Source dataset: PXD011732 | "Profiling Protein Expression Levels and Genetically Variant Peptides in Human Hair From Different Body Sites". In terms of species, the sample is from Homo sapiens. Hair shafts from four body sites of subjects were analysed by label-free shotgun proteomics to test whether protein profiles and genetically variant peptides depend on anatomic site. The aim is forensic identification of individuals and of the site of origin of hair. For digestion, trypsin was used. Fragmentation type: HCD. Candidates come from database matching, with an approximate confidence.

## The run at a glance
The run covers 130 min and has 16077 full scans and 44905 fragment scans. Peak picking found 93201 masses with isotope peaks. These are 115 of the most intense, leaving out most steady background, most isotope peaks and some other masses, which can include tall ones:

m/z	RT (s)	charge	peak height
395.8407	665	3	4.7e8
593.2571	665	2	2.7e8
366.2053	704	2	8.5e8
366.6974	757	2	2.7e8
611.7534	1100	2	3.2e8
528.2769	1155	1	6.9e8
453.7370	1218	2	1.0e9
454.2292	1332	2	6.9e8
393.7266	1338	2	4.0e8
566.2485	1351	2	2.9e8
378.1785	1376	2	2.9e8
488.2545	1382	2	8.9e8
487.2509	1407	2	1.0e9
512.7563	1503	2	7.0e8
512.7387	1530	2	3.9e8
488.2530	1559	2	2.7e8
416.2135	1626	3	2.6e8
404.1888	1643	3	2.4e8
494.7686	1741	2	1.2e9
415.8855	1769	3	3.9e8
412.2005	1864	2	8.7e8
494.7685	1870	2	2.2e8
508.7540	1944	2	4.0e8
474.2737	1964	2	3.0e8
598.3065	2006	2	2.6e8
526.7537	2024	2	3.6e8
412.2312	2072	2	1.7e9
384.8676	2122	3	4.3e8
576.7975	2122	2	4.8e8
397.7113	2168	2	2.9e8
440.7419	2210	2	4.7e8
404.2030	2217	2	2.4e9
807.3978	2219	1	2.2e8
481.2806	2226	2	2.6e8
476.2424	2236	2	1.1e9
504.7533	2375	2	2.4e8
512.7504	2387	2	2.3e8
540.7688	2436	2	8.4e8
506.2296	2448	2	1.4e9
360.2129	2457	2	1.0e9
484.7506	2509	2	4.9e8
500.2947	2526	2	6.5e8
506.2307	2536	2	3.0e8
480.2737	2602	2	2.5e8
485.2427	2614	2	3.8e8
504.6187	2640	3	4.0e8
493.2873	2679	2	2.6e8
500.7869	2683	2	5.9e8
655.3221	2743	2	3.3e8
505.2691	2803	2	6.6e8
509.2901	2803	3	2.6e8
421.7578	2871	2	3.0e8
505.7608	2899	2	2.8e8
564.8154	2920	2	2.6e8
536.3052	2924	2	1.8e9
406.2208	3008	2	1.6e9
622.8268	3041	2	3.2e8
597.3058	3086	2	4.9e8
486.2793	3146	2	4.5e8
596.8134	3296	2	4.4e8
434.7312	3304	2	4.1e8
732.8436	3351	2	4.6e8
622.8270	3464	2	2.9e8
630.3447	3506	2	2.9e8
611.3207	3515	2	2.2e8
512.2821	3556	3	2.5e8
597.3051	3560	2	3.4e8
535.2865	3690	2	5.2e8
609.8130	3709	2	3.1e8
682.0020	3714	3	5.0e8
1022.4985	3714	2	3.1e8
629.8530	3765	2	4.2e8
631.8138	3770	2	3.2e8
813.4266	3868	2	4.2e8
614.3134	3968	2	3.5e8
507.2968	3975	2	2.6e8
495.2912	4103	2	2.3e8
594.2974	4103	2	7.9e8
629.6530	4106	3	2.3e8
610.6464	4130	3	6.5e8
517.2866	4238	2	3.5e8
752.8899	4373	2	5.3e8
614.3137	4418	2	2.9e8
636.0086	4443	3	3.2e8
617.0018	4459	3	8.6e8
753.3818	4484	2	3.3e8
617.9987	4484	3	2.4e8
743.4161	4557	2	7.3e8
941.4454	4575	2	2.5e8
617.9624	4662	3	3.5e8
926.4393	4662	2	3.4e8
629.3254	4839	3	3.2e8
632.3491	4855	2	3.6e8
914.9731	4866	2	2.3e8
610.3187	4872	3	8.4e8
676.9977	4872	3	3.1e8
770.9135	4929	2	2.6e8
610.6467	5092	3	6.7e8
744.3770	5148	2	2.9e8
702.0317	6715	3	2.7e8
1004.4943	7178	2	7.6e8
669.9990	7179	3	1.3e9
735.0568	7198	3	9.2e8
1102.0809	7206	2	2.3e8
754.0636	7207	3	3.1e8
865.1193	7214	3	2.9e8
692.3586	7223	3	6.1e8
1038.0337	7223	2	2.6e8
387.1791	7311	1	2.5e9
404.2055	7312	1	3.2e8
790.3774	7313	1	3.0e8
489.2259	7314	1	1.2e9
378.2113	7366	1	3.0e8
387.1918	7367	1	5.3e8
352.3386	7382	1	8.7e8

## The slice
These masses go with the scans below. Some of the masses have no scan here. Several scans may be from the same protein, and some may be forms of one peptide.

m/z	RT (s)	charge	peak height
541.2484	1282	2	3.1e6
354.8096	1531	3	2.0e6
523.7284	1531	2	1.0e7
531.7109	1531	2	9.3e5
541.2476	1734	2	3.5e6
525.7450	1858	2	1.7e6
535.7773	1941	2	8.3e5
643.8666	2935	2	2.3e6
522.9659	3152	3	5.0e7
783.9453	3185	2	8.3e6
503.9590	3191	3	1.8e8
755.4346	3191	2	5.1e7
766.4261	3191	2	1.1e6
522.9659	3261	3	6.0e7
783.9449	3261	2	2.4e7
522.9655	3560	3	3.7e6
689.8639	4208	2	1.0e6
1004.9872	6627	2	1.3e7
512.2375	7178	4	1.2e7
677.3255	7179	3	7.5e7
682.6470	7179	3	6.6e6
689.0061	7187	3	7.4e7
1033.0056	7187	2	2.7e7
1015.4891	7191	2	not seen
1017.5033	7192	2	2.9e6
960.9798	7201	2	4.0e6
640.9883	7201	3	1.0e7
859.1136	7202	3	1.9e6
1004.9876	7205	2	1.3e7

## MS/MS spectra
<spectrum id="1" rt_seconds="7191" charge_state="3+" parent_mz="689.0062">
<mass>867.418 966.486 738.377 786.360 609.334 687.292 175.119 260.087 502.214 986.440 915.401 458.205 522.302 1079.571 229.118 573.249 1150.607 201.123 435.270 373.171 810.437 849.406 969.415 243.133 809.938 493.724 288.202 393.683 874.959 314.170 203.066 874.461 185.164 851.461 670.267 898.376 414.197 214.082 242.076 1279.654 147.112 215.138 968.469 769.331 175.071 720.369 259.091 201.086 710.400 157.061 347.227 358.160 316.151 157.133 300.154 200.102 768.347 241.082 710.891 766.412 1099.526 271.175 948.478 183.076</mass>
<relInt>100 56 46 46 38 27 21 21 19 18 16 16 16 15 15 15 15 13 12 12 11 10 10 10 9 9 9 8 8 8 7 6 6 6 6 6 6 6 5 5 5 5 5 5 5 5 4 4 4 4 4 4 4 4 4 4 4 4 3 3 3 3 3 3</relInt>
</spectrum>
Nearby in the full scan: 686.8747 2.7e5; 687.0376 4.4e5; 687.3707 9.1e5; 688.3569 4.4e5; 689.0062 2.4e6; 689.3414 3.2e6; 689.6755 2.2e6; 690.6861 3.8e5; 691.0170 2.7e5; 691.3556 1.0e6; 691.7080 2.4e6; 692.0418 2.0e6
Potential peptides:
1. SD(cam)LEANVEALVEESSFLR | 0.40
2. (cam)-SDLEANVEALVEESSFLR | 0.25
Fragment ions (top candidate): 157.061 is internal SS-H2O; 175.071 is internal SS; 175.119 is y1; 183.076 is internal EA-H2O; 201.086 is internal EA; 201.123 is internal VE-CO; 215.138 is internal LE-CO; 229.118 is internal VE; 241.082 is internal EE-H2O; 242.076 is b2-H2O; 243.133 is internal LE; 259.091 is internal EE; 260.087 is b2; 271.175 is y2-NH3; 288.202 is y2; 300.154 is internal VEA; 314.170 is internal LEA; 358.160 is internal VEE; 373.171 is b3; 414.197 is internal EANV; 435.270 is y3; 502.214 is b4; 522.302 is y4; 573.249 is b5; 609.334 is y5; 670.267 is b6-NH3; 687.292 is b6; 720.369 is y6-H2O; 738.377 is y6; 768.347 is b7-H2O; 769.331 is b7-NH3; 786.360 is b7; 849.406 is y7-H2O; 867.418 is y7; 898.376 is b8-NH3; 915.401 is b8; 948.478 is y8-H2O; 966.486 is y8; 969.415 is b9-NH3; 986.440 is b9; 1079.571 is y9; 1099.526 is b10; 1150.607 is y10; 1279.654 is y11

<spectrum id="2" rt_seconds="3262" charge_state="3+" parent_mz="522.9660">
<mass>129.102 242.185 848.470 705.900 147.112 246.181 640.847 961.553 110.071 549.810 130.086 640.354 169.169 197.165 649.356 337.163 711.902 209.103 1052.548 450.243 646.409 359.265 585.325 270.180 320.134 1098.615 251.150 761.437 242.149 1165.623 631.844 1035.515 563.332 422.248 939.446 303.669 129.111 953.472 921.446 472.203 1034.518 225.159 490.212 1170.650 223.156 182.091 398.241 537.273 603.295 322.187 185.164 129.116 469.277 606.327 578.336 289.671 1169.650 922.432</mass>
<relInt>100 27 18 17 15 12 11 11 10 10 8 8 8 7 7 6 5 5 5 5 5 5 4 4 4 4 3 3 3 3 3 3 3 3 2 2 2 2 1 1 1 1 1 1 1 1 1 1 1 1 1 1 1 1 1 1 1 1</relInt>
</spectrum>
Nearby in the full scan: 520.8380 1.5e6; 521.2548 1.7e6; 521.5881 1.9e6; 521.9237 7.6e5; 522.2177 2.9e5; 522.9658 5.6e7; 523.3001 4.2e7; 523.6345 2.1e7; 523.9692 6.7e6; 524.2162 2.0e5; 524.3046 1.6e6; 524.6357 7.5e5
Potential peptides:
1. (cam)-VLQAHISDTSVIVK | 0.85
Fragment ions: 110.071 is imm. H; 129.102 is a1; 130.086 is y1-NH3; 147.112 is y1; 209.103 is internal AH; 223.156 is internal HI-CO; 242.149 is internal LQ; 242.185 is a2; 246.181 is y2; 251.150 is internal HI; 270.180 is b2; 303.669 is b5 2+; 322.187 is internal AHI; 337.163 is internal QAH; 359.265 is y3; 398.241 is b3; 450.243 is internal LQAH; 469.277 is b4; 549.810 is y10 2+; 578.336 is a5; 585.325 is y11 2+; 606.327 is b5; 640.354 is y12-H2O 2+; 640.847 is y12-NH3 2+; 646.409 is y6; 649.356 is y12 2+; 705.900 is y13 2+; 761.437 is y7; 848.470 is y8; 961.553 is y9; 1098.615 is y10; 1169.650 is y11; 1170.650 is y11 iso1

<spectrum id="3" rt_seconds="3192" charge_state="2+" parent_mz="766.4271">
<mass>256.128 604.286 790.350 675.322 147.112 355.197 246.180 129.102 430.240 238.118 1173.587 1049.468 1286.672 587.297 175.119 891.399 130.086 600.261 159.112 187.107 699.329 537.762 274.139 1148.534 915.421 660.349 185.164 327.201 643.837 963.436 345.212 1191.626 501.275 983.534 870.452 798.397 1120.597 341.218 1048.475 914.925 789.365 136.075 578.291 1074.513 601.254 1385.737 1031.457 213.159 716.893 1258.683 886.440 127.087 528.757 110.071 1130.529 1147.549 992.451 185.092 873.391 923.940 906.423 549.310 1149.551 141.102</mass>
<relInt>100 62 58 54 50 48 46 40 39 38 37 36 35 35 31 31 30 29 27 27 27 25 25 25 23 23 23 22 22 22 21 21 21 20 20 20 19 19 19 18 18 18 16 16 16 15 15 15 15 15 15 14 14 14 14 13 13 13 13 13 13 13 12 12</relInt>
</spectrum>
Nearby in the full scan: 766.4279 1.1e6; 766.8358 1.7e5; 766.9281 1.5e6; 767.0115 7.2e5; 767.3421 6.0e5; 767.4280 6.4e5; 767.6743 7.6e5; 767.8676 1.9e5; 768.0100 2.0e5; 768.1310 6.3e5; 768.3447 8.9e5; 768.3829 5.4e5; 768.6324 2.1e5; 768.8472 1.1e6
Potential peptides:
1. VLQAHISDTSVIVK, carrying a sodium ion in place of a proton (+21.982 Da) at an undetermined site | 0.90
Fragment ions: 110.071 is imm. H; 129.102 is y1-H2O; 130.086 is y1-NH3; 147.112 is y1; 185.164 is a2; 213.159 is b2; 246.180 is y2; 341.218 is b3; 528.757 is b10-H2O 2+; 537.762 is b10 2+; 549.310 is b5; 578.291 is b11-H2O 2+; 587.297 is b11 2+; 643.837 is b12 2+; 660.349 is y12 2+; 716.893 is y13 2+; 870.452 is y8; 886.440 is b8; 983.534 is y9; 1074.513 is b10; 1120.597 is y10; 1173.587 is b11; 1191.626 is y11; 1286.672 is b12; 1385.737 is b13

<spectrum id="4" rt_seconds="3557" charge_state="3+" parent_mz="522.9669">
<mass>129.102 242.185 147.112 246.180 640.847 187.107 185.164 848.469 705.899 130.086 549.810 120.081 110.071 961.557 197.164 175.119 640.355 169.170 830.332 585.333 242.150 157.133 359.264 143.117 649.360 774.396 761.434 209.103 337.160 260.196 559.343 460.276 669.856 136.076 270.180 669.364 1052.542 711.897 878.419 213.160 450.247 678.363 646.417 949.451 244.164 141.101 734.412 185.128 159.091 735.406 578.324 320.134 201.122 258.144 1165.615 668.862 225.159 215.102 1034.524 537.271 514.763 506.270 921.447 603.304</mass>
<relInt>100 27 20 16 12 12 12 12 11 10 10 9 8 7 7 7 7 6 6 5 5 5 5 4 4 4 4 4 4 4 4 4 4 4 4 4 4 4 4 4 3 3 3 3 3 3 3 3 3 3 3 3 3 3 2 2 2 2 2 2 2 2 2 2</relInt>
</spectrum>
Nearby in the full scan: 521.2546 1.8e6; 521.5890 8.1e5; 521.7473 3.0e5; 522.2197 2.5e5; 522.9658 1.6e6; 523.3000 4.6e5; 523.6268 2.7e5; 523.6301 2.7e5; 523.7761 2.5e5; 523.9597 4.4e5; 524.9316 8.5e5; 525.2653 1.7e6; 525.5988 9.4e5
Same precursor as scan 2, but 5 min later. Recurring here: that scan's y6, y7, y8, y9, y10 2+, y11 2+, y12 2+ and y13 2+.
Potential peptides:
1. (cam)-VLQAHISDTSVIVK | 0.70
Fragment ions: 110.071 is imm. H; 129.102 is a1; 130.086 is y1-NH3; 147.112 is y1; 185.164 is internal VI-CO; 187.107 is internal SV; 201.122 is internal IS; 209.103 is internal AH; 213.160 is internal VI; 242.150 is internal LQ; 242.185 is a2; 246.180 is y2; 270.180 is b2; 337.160 is internal QAH; 359.264 is y3; 450.247 is internal LQAH; 549.810 is y10 2+; 585.333 is y11 2+; 640.355 is y12-H2O 2+; 640.847 is y12-NH3 2+; 646.417 is y6; 649.360 is y12 2+; 705.899 is y13 2+; 761.434 is y7; 848.469 is y8; 961.557 is y9

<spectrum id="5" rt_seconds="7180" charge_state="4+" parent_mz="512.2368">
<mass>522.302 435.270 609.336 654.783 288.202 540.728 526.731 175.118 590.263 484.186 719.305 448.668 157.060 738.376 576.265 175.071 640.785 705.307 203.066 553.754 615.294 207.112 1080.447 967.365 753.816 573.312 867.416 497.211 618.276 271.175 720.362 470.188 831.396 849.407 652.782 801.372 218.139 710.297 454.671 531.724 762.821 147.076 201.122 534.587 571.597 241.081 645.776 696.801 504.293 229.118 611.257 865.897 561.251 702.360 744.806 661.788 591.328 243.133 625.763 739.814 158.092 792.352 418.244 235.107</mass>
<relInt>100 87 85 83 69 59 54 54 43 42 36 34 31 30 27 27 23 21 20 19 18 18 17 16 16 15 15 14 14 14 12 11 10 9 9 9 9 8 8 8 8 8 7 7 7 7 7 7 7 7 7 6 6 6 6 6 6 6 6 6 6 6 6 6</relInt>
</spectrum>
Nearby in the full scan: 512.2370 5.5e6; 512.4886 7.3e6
Potential peptides:
1. SDLEANVEALVEESSFLR plus a calcium ion in place of two protons (+37.947 Da), site not determined | 0.90
Fragment ions: 158.092 is y1-NH3; 175.071 is a2; 175.118 is y1; 201.122 is internal DL-CO; 203.066 is b2; 207.112 is internal SF-CO; 218.139 is y3 2+; 229.118 is internal DL; 235.107 is internal SF; 243.133 is internal LE; 271.175 is y2-NH3; 288.202 is y2; 418.244 is y3-NH3; 435.270 is y3; 504.293 is y4-H2O; 522.302 is y4; 591.328 is y5-H2O; 609.336 is y5; 720.362 is y6-H2O; 738.376 is y6; 801.372 is y14 2+; 849.407 is y7-H2O; 865.897 is y15 2+; 867.416 is y7; 967.365 is b9; 1080.447 is b10

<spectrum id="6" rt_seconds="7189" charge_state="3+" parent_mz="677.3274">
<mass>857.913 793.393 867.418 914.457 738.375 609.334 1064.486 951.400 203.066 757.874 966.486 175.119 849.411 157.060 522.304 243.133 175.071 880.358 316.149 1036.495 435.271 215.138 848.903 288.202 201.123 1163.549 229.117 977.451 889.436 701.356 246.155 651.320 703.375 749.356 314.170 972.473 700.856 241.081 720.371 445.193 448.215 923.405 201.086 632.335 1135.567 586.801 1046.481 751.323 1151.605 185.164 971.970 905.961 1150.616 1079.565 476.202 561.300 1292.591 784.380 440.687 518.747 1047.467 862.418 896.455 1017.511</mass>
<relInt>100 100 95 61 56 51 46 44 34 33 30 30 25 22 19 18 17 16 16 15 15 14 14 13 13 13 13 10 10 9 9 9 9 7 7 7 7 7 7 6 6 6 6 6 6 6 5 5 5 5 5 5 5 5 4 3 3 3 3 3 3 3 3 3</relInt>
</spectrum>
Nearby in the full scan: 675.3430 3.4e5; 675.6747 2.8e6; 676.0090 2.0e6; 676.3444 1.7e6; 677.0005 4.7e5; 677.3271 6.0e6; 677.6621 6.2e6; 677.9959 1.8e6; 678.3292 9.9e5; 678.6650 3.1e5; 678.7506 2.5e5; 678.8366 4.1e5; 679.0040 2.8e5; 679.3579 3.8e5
Compared with scan 5, the neutral mass is about 15.96 Da lighter. The peaks in common include scan 5's b2, y1, y2, y3, y4, y5, y6 and y7. Shifted by that mass, divided by the ion's charge: that scan's b9 to 951.400, b10 to 1064.486, y14 2+ to 793.393, y15 2+ to 857.913.
Potential peptides:
1. SDLEANVEALVEESSFLR, carrying a sodium ion in place of a proton (+21.982 Da) at an undetermined site | 0.90
Fragment ions: 175.071 is a2; 175.119 is y1; 201.086 is internal EA; 201.123 is internal DL-CO; 203.066 is b2; 215.138 is internal LE-CO; 229.117 is internal DL; 243.133 is internal LE; 288.202 is y2; 314.170 is internal LEA; 316.149 is b3; 435.271 is y3; 445.193 is b4; 522.304 is y4; 609.334 is y5; 651.320 is y11 2+; 700.856 is y12 2+; 701.356 is y12 2+ iso1; 720.371 is y6-H2O; 738.375 is y6; 749.356 is y13-NH3 2+; 757.874 is y13 2+; 784.380 is y14-H2O 2+; 793.393 is y14 2+; 848.903 is y15-H2O 2+; 849.411 is y7-H2O; 857.913 is y15 2+; 867.418 is y7; 880.358 is b8; 914.457 is y16 2+; 923.405 is a9; 951.400 is b9; 966.486 is y8; 971.970 is y17 2+; 972.473 is y17 2+ iso1; 1036.495 is a10; 1046.481 is b10-H2O; 1047.467 is b10-NH3; 1064.486 is b10; 1079.565 is y9; 1150.616 is y10; 1163.549 is b11; 1292.591 is b12

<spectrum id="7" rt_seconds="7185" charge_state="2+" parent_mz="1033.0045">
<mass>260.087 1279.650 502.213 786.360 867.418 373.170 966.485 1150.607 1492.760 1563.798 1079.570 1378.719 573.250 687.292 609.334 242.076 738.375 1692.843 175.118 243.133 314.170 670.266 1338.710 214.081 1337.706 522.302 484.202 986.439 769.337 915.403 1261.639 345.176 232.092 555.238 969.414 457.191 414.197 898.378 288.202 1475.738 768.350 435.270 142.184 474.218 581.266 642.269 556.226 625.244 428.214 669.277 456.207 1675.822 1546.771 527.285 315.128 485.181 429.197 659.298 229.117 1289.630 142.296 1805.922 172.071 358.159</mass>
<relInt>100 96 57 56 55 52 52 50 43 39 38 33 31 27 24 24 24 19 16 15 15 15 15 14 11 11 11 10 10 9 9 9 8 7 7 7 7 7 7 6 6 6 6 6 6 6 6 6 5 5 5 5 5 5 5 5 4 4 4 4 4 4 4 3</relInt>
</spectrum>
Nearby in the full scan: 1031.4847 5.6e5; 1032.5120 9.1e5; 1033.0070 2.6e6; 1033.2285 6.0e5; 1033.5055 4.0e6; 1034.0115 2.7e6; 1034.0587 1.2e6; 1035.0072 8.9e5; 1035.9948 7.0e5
Compared with scan 5, this peptide measures about 19.08 Da heavier. Shared peaks include scan 5's y1, y2, y3, y4, y5, y6 and y7. Moved by the same mass: that scan's b9 to 986.439.
Potential peptides:
1. SD(cam)LEANVEALVEESSFLR | 0.60
2. (cam)-SDLEANVEALVEESSFLR | 0.05
Fragment ions (top candidate): 175.118 is y1; 229.117 is internal VE; 232.092 is a2; 242.076 is b2-H2O; 243.133 is internal LE; 260.087 is b2; 288.202 is y2; 314.170 is internal LEA; 315.128 is internal EAN; 345.176 is a3; 358.159 is internal VEE; 373.170 is b3; 414.197 is internal EANV; 428.214 is internal LEAN; 435.270 is y3; 474.218 is a4; 484.202 is b4-H2O; 502.213 is b4; 522.302 is y4; 555.238 is b5-H2O; 573.250 is b5; 609.334 is y5; 659.298 is a6; 669.277 is b6-H2O; 670.266 is b6-NH3; 687.292 is b6; 738.375 is y6; 768.350 is b7-H2O; 769.337 is b7-NH3; 786.360 is b7; 867.418 is y7; 898.378 is b8-NH3; 915.403 is b8; 966.485 is y8; 969.414 is b9-NH3; 986.439 is b9; 1079.570 is y9; 1150.607 is y10; 1261.639 is y11-H2O; 1279.650 is y11; 1378.719 is y12; 1475.738 is y13-NH3; 1492.760 is y13; 1546.771 is y14-NH3; 1563.798 is y14; 1675.822 is y15-NH3; 1692.843 is y15; 1805.922 is y16

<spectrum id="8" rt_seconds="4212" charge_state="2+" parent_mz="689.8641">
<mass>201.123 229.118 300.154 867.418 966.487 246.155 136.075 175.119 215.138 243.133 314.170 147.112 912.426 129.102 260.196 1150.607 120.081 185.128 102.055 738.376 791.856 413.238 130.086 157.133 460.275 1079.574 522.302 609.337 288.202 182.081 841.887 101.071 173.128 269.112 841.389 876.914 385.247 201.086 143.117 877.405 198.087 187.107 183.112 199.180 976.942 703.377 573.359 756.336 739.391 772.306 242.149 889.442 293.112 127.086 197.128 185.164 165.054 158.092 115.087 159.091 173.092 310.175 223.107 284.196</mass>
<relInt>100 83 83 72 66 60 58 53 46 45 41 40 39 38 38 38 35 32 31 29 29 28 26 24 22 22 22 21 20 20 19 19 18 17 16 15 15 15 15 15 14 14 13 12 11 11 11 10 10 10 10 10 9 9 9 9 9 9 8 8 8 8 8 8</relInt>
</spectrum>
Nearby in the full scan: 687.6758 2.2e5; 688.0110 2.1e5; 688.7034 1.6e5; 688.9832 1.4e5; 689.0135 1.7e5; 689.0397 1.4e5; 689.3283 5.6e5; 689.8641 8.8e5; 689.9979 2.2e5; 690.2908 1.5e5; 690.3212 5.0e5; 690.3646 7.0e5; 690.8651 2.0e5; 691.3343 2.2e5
Relative to scan 6, the neutral mass is about 651.25 Da lighter. The peaks in common include that scan's y2, y4, y5, y6, y7, y8, y9 and y10. Shifted by that mass: scan 6's b8 to 229.118 (b2 here), b9 to 300.154 (b3 here), b10 to 413.238 (b4 here).
Potential peptides:
1. VEALVEESSFLR | 0.99
Fragment ions: 102.055 is imm. E; 120.081 is imm. F; 157.133 is internal AL-CO; 158.092 is y1-NH3; 173.092 is internal EA-CO; 175.119 is y1; 185.128 is internal AL; 201.086 is internal EA; 201.123 is a2; 229.118 is b2; 284.196 is internal ALV; 288.202 is y2; 300.154 is b3; 314.170 is internal EAL; 413.238 is b4; 522.302 is y4; 609.337 is y5; 738.376 is y6; 867.418 is y7; 966.487 is y8; 1079.574 is y9; 1150.607 is y10

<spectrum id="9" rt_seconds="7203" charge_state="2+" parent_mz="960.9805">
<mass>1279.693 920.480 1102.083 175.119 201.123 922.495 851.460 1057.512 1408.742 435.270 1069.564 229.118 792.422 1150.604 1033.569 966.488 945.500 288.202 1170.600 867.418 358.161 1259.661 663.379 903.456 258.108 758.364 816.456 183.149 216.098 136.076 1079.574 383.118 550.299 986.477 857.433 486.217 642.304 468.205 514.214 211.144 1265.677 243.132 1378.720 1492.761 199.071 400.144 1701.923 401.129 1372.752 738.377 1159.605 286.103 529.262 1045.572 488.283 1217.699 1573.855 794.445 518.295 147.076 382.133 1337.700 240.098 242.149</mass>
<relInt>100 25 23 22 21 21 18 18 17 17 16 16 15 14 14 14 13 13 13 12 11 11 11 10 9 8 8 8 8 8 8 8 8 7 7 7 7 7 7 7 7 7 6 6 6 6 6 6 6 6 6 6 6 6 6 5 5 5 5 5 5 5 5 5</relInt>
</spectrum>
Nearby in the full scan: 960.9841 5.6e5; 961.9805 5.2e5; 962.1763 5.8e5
Against scan 8, the neutral mass is about 542.23 Da heavier. Recurring here: that scan's y1, y2, y6, y7, y8, y9 and y10.
Potential peptides:
1. DLEANVEALVEESSFLR | 0.99
Fragment ions: 175.119 is y1; 201.123 is a2; 229.118 is b2; 288.202 is y2; 358.161 is b3; 435.270 is y3; 642.304 is b6; 738.377 is y6; 867.418 is y7; 966.488 is y8; 1079.574 is y9; 1150.604 is y10; 1378.720 is y12; 1492.761 is y13

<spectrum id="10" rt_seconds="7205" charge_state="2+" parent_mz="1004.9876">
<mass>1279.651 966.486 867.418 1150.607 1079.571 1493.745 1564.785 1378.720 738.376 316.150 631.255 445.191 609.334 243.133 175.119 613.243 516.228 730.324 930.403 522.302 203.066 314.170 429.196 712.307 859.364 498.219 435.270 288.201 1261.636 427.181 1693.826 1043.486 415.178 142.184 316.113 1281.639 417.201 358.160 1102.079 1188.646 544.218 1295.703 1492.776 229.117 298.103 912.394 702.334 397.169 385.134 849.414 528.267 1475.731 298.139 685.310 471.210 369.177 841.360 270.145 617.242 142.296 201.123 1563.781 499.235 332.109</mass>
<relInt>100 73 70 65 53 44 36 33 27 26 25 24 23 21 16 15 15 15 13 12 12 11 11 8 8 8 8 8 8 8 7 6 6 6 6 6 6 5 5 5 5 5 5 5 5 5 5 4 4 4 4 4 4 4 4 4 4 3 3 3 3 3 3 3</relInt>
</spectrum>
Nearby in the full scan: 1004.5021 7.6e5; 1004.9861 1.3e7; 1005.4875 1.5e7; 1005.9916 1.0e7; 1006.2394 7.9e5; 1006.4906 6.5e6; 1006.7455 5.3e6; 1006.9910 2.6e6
Against scan 6, the neutral mass is about 21.00 Da lighter. Shared peaks include that scan's y3, y4, y5, y6, y7, y8, y9 and y10. Shifted by that mass: scan 6's b8 to 859.364, b9 to 930.403, b10 to 1043.486.
Potential peptides:
1. SDLEAN(deam)VEALVEESSFLR | 0.99
Fragment ions: 175.119 is y1; 201.123 is internal DL-CO; 203.066 is b2; 229.117 is internal DL; 243.133 is internal LE; 288.201 is y2; 298.103 is internal EAN(deam)-H2O; 298.139 is b3-H2O; 314.170 is internal LEA; 316.113 is internal EAN(deam); 316.150 is b3; 358.160 is internal DLE; 415.178 is internal EAN(deam)V; 427.181 is b4-H2O; 429.196 is internal DLEA; 435.270 is y3; 445.191 is b4; 498.219 is b5-H2O; 516.228 is b5; 522.302 is y4; 609.334 is y5; 613.243 is b6-H2O; 631.255 is b6; 702.334 is a7; 712.307 is b7-H2O; 730.324 is b7; 738.376 is y6; 841.360 is b8-H2O; 849.414 is y7-H2O; 859.364 is b8; 867.418 is y7; 912.394 is b9-H2O; 930.403 is b9; 966.486 is y8; 1043.486 is b10; 1079.571 is y9; 1150.607 is y10; 1261.636 is y11-H2O; 1279.651 is y11; 1378.720 is y12; 1475.731 is y13-H2O; 1493.745 is y13; 1564.785 is y14; 1693.826 is y15

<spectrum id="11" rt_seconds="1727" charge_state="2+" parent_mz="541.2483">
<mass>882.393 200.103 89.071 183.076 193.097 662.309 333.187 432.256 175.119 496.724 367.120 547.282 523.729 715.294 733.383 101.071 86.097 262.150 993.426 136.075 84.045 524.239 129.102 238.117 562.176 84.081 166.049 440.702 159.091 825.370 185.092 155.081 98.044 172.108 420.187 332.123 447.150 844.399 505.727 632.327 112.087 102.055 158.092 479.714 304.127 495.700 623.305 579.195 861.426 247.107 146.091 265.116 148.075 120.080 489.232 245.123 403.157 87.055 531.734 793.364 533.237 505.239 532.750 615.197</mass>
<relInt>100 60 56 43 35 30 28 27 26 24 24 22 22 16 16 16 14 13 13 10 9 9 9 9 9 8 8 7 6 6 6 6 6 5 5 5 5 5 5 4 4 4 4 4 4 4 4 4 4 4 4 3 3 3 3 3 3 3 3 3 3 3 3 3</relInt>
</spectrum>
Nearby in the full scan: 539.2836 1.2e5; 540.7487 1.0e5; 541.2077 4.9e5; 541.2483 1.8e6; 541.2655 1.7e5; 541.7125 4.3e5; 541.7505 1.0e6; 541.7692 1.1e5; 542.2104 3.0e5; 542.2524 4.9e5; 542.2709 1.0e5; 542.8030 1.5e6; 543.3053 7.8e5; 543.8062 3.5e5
Potential peptides: unassigned

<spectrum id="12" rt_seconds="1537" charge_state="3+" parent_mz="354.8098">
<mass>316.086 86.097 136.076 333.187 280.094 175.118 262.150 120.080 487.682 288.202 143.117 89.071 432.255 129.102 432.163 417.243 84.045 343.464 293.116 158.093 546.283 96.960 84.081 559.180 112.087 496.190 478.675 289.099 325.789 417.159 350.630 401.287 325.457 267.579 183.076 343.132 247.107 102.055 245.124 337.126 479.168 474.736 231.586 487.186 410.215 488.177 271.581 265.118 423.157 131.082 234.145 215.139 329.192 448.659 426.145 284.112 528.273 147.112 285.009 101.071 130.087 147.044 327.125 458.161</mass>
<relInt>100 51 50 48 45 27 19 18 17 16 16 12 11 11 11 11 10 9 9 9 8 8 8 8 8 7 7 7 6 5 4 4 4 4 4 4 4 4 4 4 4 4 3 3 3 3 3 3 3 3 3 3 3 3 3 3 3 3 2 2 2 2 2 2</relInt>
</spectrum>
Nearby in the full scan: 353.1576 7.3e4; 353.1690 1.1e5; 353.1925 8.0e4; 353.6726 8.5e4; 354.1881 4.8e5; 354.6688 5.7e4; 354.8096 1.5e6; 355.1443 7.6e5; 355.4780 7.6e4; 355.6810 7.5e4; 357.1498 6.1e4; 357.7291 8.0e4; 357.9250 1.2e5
Potential peptides:
1. AQYDDVASR with a calcium ion in place of two protons (+37.947 Da) (unlocalised) | 0.90
Fragment ions: 84.045 is imm. Q-NH3; 101.071 is imm. Q; 112.087 is imm. R-NH3; 136.076 is imm. Y; 158.093 is y1-NH3; 175.118 is y1; 183.076 is b2-NH3; 245.124 is y2-NH3; 262.150 is y2; 284.112 is y5-H2O 2+; 293.116 is y5 2+; 333.187 is y3; 350.630 is y6 2+; 423.157 is y7-H2O 2+; 432.163 is y7 2+; 432.255 is y4; 487.186 is y8-H2O 2+; 487.682 is y8-NH3 2+; 496.190 is y8 2+

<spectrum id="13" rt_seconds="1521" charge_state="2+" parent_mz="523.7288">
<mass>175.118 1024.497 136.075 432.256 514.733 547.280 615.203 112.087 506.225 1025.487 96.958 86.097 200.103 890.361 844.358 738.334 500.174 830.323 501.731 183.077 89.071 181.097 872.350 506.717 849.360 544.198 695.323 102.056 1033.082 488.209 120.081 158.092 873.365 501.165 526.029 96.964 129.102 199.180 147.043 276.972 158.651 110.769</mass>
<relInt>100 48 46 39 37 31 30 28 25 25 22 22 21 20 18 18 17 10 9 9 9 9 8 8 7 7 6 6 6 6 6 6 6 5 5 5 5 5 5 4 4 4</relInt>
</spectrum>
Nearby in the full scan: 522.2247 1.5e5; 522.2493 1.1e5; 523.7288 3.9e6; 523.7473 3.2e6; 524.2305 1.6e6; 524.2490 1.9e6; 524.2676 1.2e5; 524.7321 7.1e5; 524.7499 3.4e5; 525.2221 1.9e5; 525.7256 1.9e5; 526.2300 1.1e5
Compared with scan 12, this peptide measures about 15.96 Da lighter. Recurring here: that scan's y1 and y4. Moved by the same mass, divided by the ion's charge: that scan's y8 2+ to 488.209.
Potential peptides:
1. AQYDDVASR + a sodium ion in place of a proton (+21.982 Da) (site open) | 0.90
Fragment ions: 112.087 is imm. R-NH3; 136.075 is imm. Y; 158.092 is y1-NH3; 175.118 is y1; 183.077 is b2-NH3; 200.103 is b2; 432.256 is y4; 488.209 is y8 2+; 500.174 is b4; 547.280 is y5; 615.203 is b5; 830.323 is y7-NH3; 872.350 is b8

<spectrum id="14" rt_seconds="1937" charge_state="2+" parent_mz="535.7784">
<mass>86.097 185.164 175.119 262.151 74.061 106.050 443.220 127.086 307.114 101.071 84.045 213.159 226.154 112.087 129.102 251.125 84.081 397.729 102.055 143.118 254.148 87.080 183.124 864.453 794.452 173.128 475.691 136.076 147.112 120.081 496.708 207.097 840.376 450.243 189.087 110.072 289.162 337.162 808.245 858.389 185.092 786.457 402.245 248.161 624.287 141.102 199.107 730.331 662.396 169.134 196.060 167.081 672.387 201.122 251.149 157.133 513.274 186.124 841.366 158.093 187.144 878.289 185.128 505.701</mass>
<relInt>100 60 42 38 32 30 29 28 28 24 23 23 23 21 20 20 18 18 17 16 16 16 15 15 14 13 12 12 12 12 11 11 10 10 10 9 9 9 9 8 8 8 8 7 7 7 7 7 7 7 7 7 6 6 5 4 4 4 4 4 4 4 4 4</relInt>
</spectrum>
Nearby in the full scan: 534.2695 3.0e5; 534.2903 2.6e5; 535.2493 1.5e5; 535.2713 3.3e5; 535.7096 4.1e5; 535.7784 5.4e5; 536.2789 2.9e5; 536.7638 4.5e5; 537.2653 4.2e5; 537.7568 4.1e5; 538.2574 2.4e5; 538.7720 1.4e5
Potential peptides:
1. VLQAHISDTS | 0.99
Fragment ions: 74.061 is imm. T; 84.045 is imm. Q-NH3; 86.097 is imm. L/I; 101.071 is imm. Q; 106.050 is y1; 110.072 is imm. H; 185.164 is a2; 189.087 is y2-H2O; 207.097 is y2; 213.159 is b2; 337.162 is internal QAH; 450.243 is internal LQAH; 662.396 is b6; 730.331 is y7; 840.376 is y8-H2O; 841.366 is y8-NH3; 858.389 is y8; 864.453 is b8

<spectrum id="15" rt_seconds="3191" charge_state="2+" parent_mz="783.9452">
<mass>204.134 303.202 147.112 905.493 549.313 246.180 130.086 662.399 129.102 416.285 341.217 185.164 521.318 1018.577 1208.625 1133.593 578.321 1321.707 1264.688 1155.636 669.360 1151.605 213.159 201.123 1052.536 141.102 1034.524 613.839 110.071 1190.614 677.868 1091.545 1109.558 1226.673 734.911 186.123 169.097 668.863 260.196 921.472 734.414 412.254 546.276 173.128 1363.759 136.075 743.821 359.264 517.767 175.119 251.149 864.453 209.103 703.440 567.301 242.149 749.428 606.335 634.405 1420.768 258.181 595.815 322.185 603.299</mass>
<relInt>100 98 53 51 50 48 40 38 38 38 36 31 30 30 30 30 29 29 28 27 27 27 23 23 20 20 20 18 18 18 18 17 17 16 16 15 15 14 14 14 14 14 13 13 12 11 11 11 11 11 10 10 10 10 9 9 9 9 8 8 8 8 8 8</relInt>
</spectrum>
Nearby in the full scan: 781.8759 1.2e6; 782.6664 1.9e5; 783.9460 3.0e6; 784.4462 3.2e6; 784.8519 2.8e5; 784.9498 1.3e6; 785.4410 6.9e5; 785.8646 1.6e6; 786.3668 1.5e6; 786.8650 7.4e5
Potential peptides:
1. VLQAHISD(cam)TSVIVK | 0.25
2. VLQAHISDTSVIVK(cam) | 0.05
Fragment ions (top candidate): 110.071 is imm. H; 129.102 is y1-H2O; 130.086 is y1-NH3; 147.112 is y1; 173.128 is internal IS-CO; 185.164 is a2; 201.123 is internal IS; 209.103 is internal AH; 213.159 is b2; 242.149 is internal LQ; 246.180 is y2; 251.149 is internal HI; 322.185 is internal AHI; 341.217 is b3; 359.264 is y3; 412.254 is b4; 521.318 is a5; 546.276 is b10-H2O 2+; 549.313 is b5; 578.321 is y10 2+; 595.815 is b11-H2O 2+; 613.839 is y11 2+; 634.405 is a6; 662.399 is b6; 668.863 is y12-H2O 2+; 669.360 is y12-NH3 2+; 677.868 is y12 2+; 734.414 is y13 2+; 734.911 is y13 2+ iso1; 749.428 is b7; 905.493 is y8; 921.472 is b8; 1018.577 is y9; 1091.545 is b10-H2O; 1109.558 is b10; 1155.636 is y10; 1190.614 is b11-H2O; 1208.625 is b11; 1226.673 is y11; 1321.707 is b12; 1420.768 is b13

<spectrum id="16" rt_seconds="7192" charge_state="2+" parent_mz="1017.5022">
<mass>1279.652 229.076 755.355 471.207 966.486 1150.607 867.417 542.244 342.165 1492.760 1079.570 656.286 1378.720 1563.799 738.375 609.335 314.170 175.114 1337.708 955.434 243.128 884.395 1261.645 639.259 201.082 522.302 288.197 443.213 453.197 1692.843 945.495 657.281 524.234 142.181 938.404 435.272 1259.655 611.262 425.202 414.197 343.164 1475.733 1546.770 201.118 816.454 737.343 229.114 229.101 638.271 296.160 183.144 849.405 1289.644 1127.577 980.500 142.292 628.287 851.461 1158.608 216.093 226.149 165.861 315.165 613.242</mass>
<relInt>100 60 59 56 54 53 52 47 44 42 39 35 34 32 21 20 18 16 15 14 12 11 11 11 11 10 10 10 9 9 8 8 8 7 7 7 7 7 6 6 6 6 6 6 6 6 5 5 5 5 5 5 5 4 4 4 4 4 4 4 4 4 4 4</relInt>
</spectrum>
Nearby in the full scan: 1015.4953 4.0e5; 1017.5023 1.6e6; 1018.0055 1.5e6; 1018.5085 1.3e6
Compared with scan 6, the neutral mass is about 4.03 Da heavier. Recurring here: that scan's y3, y4, y5, y6, y7, y8, y9 and y10. Shifted by that mass: that scan's b8 to 884.395, b9 to 955.434.
Potential peptides:
1. (+26)-SDLEANVEALVEESSFLR | 0.80
Fragment ions: 314.170 is a3; 342.165 is b3; 414.197 is internal EANV; 435.272 is y3; 443.213 is a4; 453.197 is b4-H2O; 471.207 is b4; 522.302 is y4; 524.234 is b5-H2O; 542.244 is b5; 609.335 is y5; 638.271 is b6-H2O; 639.259 is b6-NH3; 656.286 is b6; 737.343 is b7-H2O; 738.375 is y6; 755.355 is b7; 849.405 is y7-H2O; 867.417 is y7; 884.395 is b8; 938.404 is b9-NH3; 955.434 is b9; 966.486 is y8; 1079.570 is y9; 1150.607 is y10; 1261.645 is y11-H2O; 1279.652 is y11; 1378.720 is y12; 1475.733 is y13-NH3; 1492.760 is y13; 1546.770 is y14-NH3; 1563.799 is y14; 1692.843 is y15

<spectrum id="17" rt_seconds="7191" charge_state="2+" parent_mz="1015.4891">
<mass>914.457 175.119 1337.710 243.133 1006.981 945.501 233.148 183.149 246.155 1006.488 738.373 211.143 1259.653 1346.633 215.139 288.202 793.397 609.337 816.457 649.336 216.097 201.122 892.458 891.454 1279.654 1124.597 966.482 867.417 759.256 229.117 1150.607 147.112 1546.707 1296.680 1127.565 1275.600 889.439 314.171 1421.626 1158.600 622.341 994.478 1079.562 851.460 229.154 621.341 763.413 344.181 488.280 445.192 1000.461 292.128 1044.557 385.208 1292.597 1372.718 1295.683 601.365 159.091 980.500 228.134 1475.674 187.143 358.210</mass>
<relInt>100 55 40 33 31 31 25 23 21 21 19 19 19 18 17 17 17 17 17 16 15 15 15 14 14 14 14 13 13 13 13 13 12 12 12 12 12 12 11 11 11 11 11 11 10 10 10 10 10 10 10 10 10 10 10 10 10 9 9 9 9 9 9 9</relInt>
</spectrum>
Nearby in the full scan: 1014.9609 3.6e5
Potential peptides: unknown

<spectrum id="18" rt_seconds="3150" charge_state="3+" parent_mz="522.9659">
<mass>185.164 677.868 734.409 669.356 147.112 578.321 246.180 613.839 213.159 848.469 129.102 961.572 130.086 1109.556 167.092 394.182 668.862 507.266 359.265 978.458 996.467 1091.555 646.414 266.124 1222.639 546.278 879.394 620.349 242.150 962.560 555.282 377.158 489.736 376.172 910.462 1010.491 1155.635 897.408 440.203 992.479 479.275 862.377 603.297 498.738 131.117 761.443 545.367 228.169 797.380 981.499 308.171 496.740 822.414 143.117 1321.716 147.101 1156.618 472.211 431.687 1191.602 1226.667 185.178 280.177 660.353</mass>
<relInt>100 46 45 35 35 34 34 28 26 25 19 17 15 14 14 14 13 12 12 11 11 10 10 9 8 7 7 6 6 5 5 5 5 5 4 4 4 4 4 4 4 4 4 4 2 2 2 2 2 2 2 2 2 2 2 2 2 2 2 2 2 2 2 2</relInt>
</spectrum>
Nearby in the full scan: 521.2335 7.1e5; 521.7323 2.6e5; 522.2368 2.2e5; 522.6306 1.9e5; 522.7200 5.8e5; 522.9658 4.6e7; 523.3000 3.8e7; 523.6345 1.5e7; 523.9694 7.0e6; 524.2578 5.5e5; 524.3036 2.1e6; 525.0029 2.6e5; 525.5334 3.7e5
The same precursor as scan 2, but 2 min earlier. A modification may sit on another residue here, which would move the fragments between the two sites. Shared peaks include that scan's y1, y2, y3, y6, y7 and y8.
Potential peptides:
1. VLQAH(cam)ISDTSVIVK | 0.75
Fragment ions: 129.102 is y1-H2O; 130.086 is y1-NH3; 147.112 is y1; 185.164 is a2; 213.159 is b2; 228.169 is y2-H2O; 242.150 is internal LQ; 246.180 is y2; 266.124 is internal AH(cam); 280.177 is internal H(cam)I-CO; 308.171 is internal H(cam)I; 359.265 is y3; 394.182 is internal QAH(cam); 507.266 is internal LQAH(cam); 545.367 is y5; 546.278 is b10-H2O 2+; 555.282 is b10 2+; 578.321 is y10 2+; 613.839 is y11 2+; 646.414 is y6; 668.862 is y12-H2O 2+; 669.356 is y12-NH3 2+; 677.868 is y12 2+; 734.409 is y13 2+; 761.443 is y7; 848.469 is y8; 1091.555 is b10-H2O; 1109.556 is b10; 1155.635 is y10; 1191.602 is b11-NH3; 1226.667 is y11; 1321.716 is b12

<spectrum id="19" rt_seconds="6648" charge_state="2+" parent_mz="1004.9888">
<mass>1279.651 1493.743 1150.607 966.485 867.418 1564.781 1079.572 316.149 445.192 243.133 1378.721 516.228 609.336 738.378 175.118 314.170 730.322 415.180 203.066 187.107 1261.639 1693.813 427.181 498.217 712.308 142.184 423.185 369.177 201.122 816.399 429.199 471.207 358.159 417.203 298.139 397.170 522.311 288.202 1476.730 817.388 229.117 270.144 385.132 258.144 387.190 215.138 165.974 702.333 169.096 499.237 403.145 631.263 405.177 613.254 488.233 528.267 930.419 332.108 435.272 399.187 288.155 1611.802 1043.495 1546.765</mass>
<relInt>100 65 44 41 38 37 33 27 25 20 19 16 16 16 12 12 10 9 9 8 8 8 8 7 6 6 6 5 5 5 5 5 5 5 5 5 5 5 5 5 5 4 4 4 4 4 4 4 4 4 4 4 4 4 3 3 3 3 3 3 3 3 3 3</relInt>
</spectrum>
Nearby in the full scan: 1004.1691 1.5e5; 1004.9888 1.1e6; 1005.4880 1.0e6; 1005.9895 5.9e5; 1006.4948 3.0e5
Same precursor as scan 10, but 9 min earlier. Shared peaks include scan 10's y8, y9, y10, y11, y12, y13, y14 and y15.
Potential peptides:
1. SDLEAN(deam)VEALVEESSFLR | 0.99
Fragment ions: 175.118 is y1; 201.122 is internal DL-CO; 203.066 is b2; 215.138 is internal LE-CO; 229.117 is internal DL; 243.133 is internal LE; 288.155 is a3; 288.202 is y2; 298.139 is b3-H2O; 314.170 is internal LEA; 316.149 is b3; 358.159 is internal DLE; 415.180 is internal EAN(deam)V; 427.181 is b4-H2O; 429.199 is internal DLEA; 435.272 is y3; 445.192 is b4; 488.233 is a5; 498.217 is b5-H2O; 516.228 is b5; 609.336 is y5; 631.263 is b6; 702.333 is a7; 712.308 is b7-H2O; 730.322 is b7; 738.378 is y6; 867.418 is y7; 966.485 is y8; 1043.495 is b10; 1079.572 is y9; 1150.607 is y10; 1261.639 is y11-H2O; 1279.651 is y11; 1378.721 is y12; 1476.730 is y13-NH3; 1493.743 is y13; 1546.765 is y14-H2O; 1564.781 is y14; 1693.813 is y15

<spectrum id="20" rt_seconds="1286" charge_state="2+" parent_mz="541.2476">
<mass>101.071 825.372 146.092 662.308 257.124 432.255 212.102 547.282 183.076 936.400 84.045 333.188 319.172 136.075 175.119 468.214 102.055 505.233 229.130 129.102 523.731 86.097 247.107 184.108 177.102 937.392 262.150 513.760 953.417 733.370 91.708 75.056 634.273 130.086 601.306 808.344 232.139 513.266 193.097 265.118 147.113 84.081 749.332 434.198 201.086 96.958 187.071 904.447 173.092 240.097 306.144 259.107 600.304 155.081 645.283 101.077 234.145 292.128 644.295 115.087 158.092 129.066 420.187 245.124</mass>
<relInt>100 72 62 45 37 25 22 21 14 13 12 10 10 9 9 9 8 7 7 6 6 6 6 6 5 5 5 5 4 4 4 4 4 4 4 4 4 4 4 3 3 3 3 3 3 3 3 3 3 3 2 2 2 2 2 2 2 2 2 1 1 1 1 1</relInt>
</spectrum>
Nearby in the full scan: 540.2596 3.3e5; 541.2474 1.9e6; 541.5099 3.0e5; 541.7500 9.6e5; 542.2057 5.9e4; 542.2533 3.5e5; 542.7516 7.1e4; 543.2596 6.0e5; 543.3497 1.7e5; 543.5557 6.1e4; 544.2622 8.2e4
Compared with scan 12, the neutral mass is about 19.07 Da heavier. The peaks in common include that scan's y1, y2, y3 and y4.
Potential peptides:
1. (cam)-AQYDDVASR | 0.85
Fragment ions: 84.045 is imm. Q-NH3; 101.071 is a1; 129.066 is b1; 136.075 is imm. Y; 158.092 is y1-NH3; 175.119 is y1; 229.130 is a2; 240.097 is b2-NH3; 245.124 is y2-NH3; 257.124 is b2; 262.150 is y2; 292.128 is internal QY; 333.188 is y3; 420.187 is b3; 432.255 is y4; 468.214 is y8-H2O 2+; 547.282 is y5; 644.295 is y6-H2O; 645.283 is y6-NH3; 662.308 is y6; 808.344 is y7-NH3; 825.372 is y7; 936.400 is y8-NH3

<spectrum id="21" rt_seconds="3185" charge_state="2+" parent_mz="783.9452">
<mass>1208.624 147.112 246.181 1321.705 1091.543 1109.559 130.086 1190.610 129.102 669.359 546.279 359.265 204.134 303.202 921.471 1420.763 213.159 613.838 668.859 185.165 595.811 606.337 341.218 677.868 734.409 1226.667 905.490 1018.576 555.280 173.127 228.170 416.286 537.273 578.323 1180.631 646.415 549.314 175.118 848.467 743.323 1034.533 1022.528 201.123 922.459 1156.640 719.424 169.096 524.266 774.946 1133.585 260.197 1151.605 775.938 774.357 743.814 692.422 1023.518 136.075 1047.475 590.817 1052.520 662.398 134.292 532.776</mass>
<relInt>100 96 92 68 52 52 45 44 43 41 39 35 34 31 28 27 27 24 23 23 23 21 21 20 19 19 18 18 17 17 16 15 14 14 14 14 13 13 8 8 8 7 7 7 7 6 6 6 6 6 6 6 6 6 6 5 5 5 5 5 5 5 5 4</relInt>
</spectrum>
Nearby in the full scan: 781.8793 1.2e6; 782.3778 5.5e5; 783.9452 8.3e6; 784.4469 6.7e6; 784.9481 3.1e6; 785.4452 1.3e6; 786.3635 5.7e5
Same neutral mass as scan 2, in a different charge state. A modification may sit on another residue here, which would move the fragments between the two sites. Recurring here: scan 2's y1, y2, y3 and y6.
Potential peptides:
1. VLQAHISD(cam)TSVIVK | 0.70
Fragment ions: 129.102 is y1-H2O; 130.086 is y1-NH3; 147.112 is y1; 173.127 is internal IS-CO; 185.165 is a2; 201.123 is internal IS; 213.159 is b2; 228.170 is y2-H2O; 246.181 is y2; 341.218 is b3; 359.265 is y3; 546.279 is b10-H2O 2+; 549.314 is b5; 555.280 is b10 2+; 578.323 is y10 2+; 595.811 is b11-H2O 2+; 613.838 is y11 2+; 646.415 is y6; 662.398 is b6; 668.859 is y12-H2O 2+; 669.359 is y12-NH3 2+; 677.868 is y12 2+; 734.409 is y13 2+; 774.946 is precursor-H2O 2+; 905.490 is y8; 921.471 is b8; 1018.576 is y9; 1022.528 is b9; 1091.543 is b10-H2O; 1109.559 is b10; 1180.631 is a11; 1190.610 is b11-H2O; 1208.624 is b11; 1226.667 is y11; 1321.705 is b12; 1420.763 is b13

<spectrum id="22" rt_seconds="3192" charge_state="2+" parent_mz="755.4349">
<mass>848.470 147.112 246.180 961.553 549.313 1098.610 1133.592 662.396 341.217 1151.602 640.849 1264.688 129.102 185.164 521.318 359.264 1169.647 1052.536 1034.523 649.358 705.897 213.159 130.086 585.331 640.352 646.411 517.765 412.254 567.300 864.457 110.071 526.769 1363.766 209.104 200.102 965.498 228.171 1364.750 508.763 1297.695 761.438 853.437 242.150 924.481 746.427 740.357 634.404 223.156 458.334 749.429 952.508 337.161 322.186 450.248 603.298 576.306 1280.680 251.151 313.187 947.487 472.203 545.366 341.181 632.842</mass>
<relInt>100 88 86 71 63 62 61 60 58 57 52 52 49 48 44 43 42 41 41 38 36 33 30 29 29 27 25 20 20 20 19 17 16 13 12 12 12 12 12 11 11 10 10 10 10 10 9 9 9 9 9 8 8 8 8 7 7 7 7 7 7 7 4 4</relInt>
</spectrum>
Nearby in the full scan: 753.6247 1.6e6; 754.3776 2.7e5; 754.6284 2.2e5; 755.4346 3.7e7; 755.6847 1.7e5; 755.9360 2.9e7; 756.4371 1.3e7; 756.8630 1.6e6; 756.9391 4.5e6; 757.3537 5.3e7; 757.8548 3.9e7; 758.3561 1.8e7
Against scan 2, the neutral mass is about 57.02 Da lighter. Recurring here: that scan's y7, y8, y9, y10, y11, y11 2+, y12 2+ and y13 2+. Moved by the same mass: scan 2's b2 to 213.159, b3 to 341.217, b4 to 412.254, b5 to 549.313.
Potential peptides:
1. VLQAHISDTSVIVK | 0.99
Fragment ions: 110.071 is imm. H; 129.102 is y1-H2O; 130.086 is y1-NH3; 147.112 is y1; 185.164 is a2; 200.102 is internal QA; 209.104 is internal AH; 213.159 is b2; 223.156 is internal HI-CO; 228.171 is y2-H2O; 242.150 is internal LQ; 246.180 is y2; 251.151 is internal HI; 313.187 is internal LQA; 322.186 is internal AHI; 337.161 is internal QAH; 341.217 is b3; 359.264 is y3; 412.254 is b4; 450.248 is internal LQAH; 458.334 is y4; 517.765 is b10-H2O 2+; 521.318 is a5; 526.769 is b10 2+; 545.366 is y5; 549.313 is b5; 567.300 is b11-H2O 2+; 576.306 is b11 2+; 585.331 is y11 2+; 632.842 is b12 2+; 634.404 is a6; 640.352 is y12-H2O 2+; 640.849 is y12-NH3 2+; 646.411 is y6; 649.358 is y12 2+; 662.396 is b6; 705.897 is y13 2+; 746.427 is precursor-H2O 2+; 749.429 is b7; 761.438 is y7; 848.470 is y8; 864.457 is b8; 947.487 is b9-H2O; 961.553 is y9; 965.498 is b9; 1034.523 is b10-H2O; 1052.536 is b10; 1098.610 is y10; 1133.592 is b11-H2O; 1151.602 is b11; 1169.647 is y11; 1264.688 is b12; 1280.680 is y12-NH3; 1297.695 is y12; 1363.766 is b13

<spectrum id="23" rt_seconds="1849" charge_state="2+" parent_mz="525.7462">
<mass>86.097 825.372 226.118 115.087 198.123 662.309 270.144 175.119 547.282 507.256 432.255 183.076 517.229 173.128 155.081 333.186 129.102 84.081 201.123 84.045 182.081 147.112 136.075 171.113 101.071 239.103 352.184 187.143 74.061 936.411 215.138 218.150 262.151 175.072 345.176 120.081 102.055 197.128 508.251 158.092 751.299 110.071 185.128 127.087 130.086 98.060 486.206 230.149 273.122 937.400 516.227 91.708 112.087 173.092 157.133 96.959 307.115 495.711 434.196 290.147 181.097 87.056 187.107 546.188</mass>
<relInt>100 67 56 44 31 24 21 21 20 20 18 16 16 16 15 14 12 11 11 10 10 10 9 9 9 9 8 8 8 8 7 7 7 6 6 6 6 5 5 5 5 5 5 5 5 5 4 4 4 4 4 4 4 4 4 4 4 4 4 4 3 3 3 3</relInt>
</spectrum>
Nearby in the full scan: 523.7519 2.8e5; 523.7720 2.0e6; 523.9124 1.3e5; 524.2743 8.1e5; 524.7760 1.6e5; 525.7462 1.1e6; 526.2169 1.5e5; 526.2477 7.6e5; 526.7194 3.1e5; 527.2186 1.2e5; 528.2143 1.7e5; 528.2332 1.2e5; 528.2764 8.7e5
Against scan 20, this peptide measures about 31.00 Da lighter. Recurring here: that scan's y1, y2, y3, y4, y5, y6 and y7. Shifted by that mass: that scan's b1 to 98.060, b2 to 226.118.
Potential peptides:
1. (+26)-AQYDDVASR | 0.85
Fragment ions: 84.045 is imm. Q-NH3; 98.060 is b1; 101.071 is imm. Q; 112.087 is imm. R-NH3; 136.075 is imm. Y; 158.092 is y1-NH3; 175.119 is y1; 198.123 is a2; 226.118 is b2; 262.151 is y2; 333.186 is y3; 432.255 is y4; 517.229 is precursor-NH3 2+; 547.282 is y5; 662.309 is y6; 825.372 is y7; 936.411 is y8-NH3

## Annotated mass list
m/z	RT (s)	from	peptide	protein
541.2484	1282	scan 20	(cam)-AQYDDVASR	KRT85 (or a close relative)
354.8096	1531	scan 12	AQYDDVASR with a calcium ion in place of two protons (+37.947 Da); the site is not settled	KRT85 (or a close relative)
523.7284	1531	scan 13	AQYDDVASR plus a sodium ion in place of a proton (+21.982 Da), site not determined	KRT85 (or a close relative)
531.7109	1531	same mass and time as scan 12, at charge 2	AQYDDVASR, carrying a calcium ion in place of two protons (+37.947 Da) at an undetermined site	KRT85 (or a close relative)
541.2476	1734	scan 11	no label	-
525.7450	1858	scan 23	(+26)-AQYDDVASR	KRT85 (or a close relative)
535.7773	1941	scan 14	VLQAHISDTS	KRT85 (or a close relative)
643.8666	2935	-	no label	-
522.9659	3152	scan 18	VLQAH(cam)ISDTSVIVK (uncertain)	KRT85 (or a close relative), if the peptide is right
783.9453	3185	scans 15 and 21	VLQAHISD(cam)TSVIVK (uncertain)	KRT85 (or a close relative), if the peptide is right
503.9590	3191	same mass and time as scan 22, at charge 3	VLQAHISDTSVIVK	KRT85 (or a close relative)
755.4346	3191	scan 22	VLQAHISDTSVIVK	KRT85 (or a close relative)
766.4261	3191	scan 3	VLQAHISDTSVIVK plus a sodium ion in place of a proton (+21.982 Da), site not determined	KRT85 (or a close relative)
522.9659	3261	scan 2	(cam)-VLQAHISDTSVIVK	KRT85 (or a close relative)
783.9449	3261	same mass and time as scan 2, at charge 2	(cam)-VLQAHISDTSVIVK	KRT85 (or a close relative)
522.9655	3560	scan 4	(cam)-VLQAHISDTSVIVK (uncertain)	KRT85 (or a close relative), if the peptide is right
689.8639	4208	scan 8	VEALVEESSFLR	KRT85 (or a close relative)
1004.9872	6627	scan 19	SDLEAN(deam)VEALVEESSFLR	KRT85 (or a close relative)
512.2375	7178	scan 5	SDLEANVEALVEESSFLR with a calcium ion in place of two protons (+37.947 Da); the site is not settled	KRT85 (or a close relative)
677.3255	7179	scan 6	SDLEANVEALVEESSFLR, carrying a sodium ion in place of a proton (+21.982 Da) at an undetermined site	KRT85 (or a close relative)
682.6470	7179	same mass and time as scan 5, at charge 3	SDLEANVEALVEESSFLR with a calcium ion in place of two protons (+37.947 Da); the site is not settled	KRT85 (or a close relative)
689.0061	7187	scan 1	SD(cam)LEANVEALVEESSFLR (only a guess)	KRT85 (or a close relative), if the peptide is right
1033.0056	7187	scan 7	SD(cam)LEANVEALVEESSFLR (uncertain)	KRT85 (or a close relative), if the peptide is right
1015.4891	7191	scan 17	no label	-
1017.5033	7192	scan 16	(+26)-SDLEANVEALVEESSFLR (uncertain)	KRT85 (or a close relative), if the peptide is right
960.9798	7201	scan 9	DLEANVEALVEESSFLR	KRT85 (or a close relative)
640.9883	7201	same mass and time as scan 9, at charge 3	DLEANVEALVEESSFLR	KRT85 (or a close relative)
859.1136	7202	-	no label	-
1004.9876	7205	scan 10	SDLEAN(deam)VEALVEESSFLR	KRT85 (or a close relative)

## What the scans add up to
- Scans 2, 3, 5, 6, 8, 9, 10, 12, 13, 14, 19, 20, 22 and 23: 6 peptides of Keratin, type II cuticular Hb5 (KRT85, P78386). These scans cover residues 240-257, 266-279 and 297-305 of its 507 residues. Scans 1, 4, 7, 15, 16, 18 and 21 may belong here too.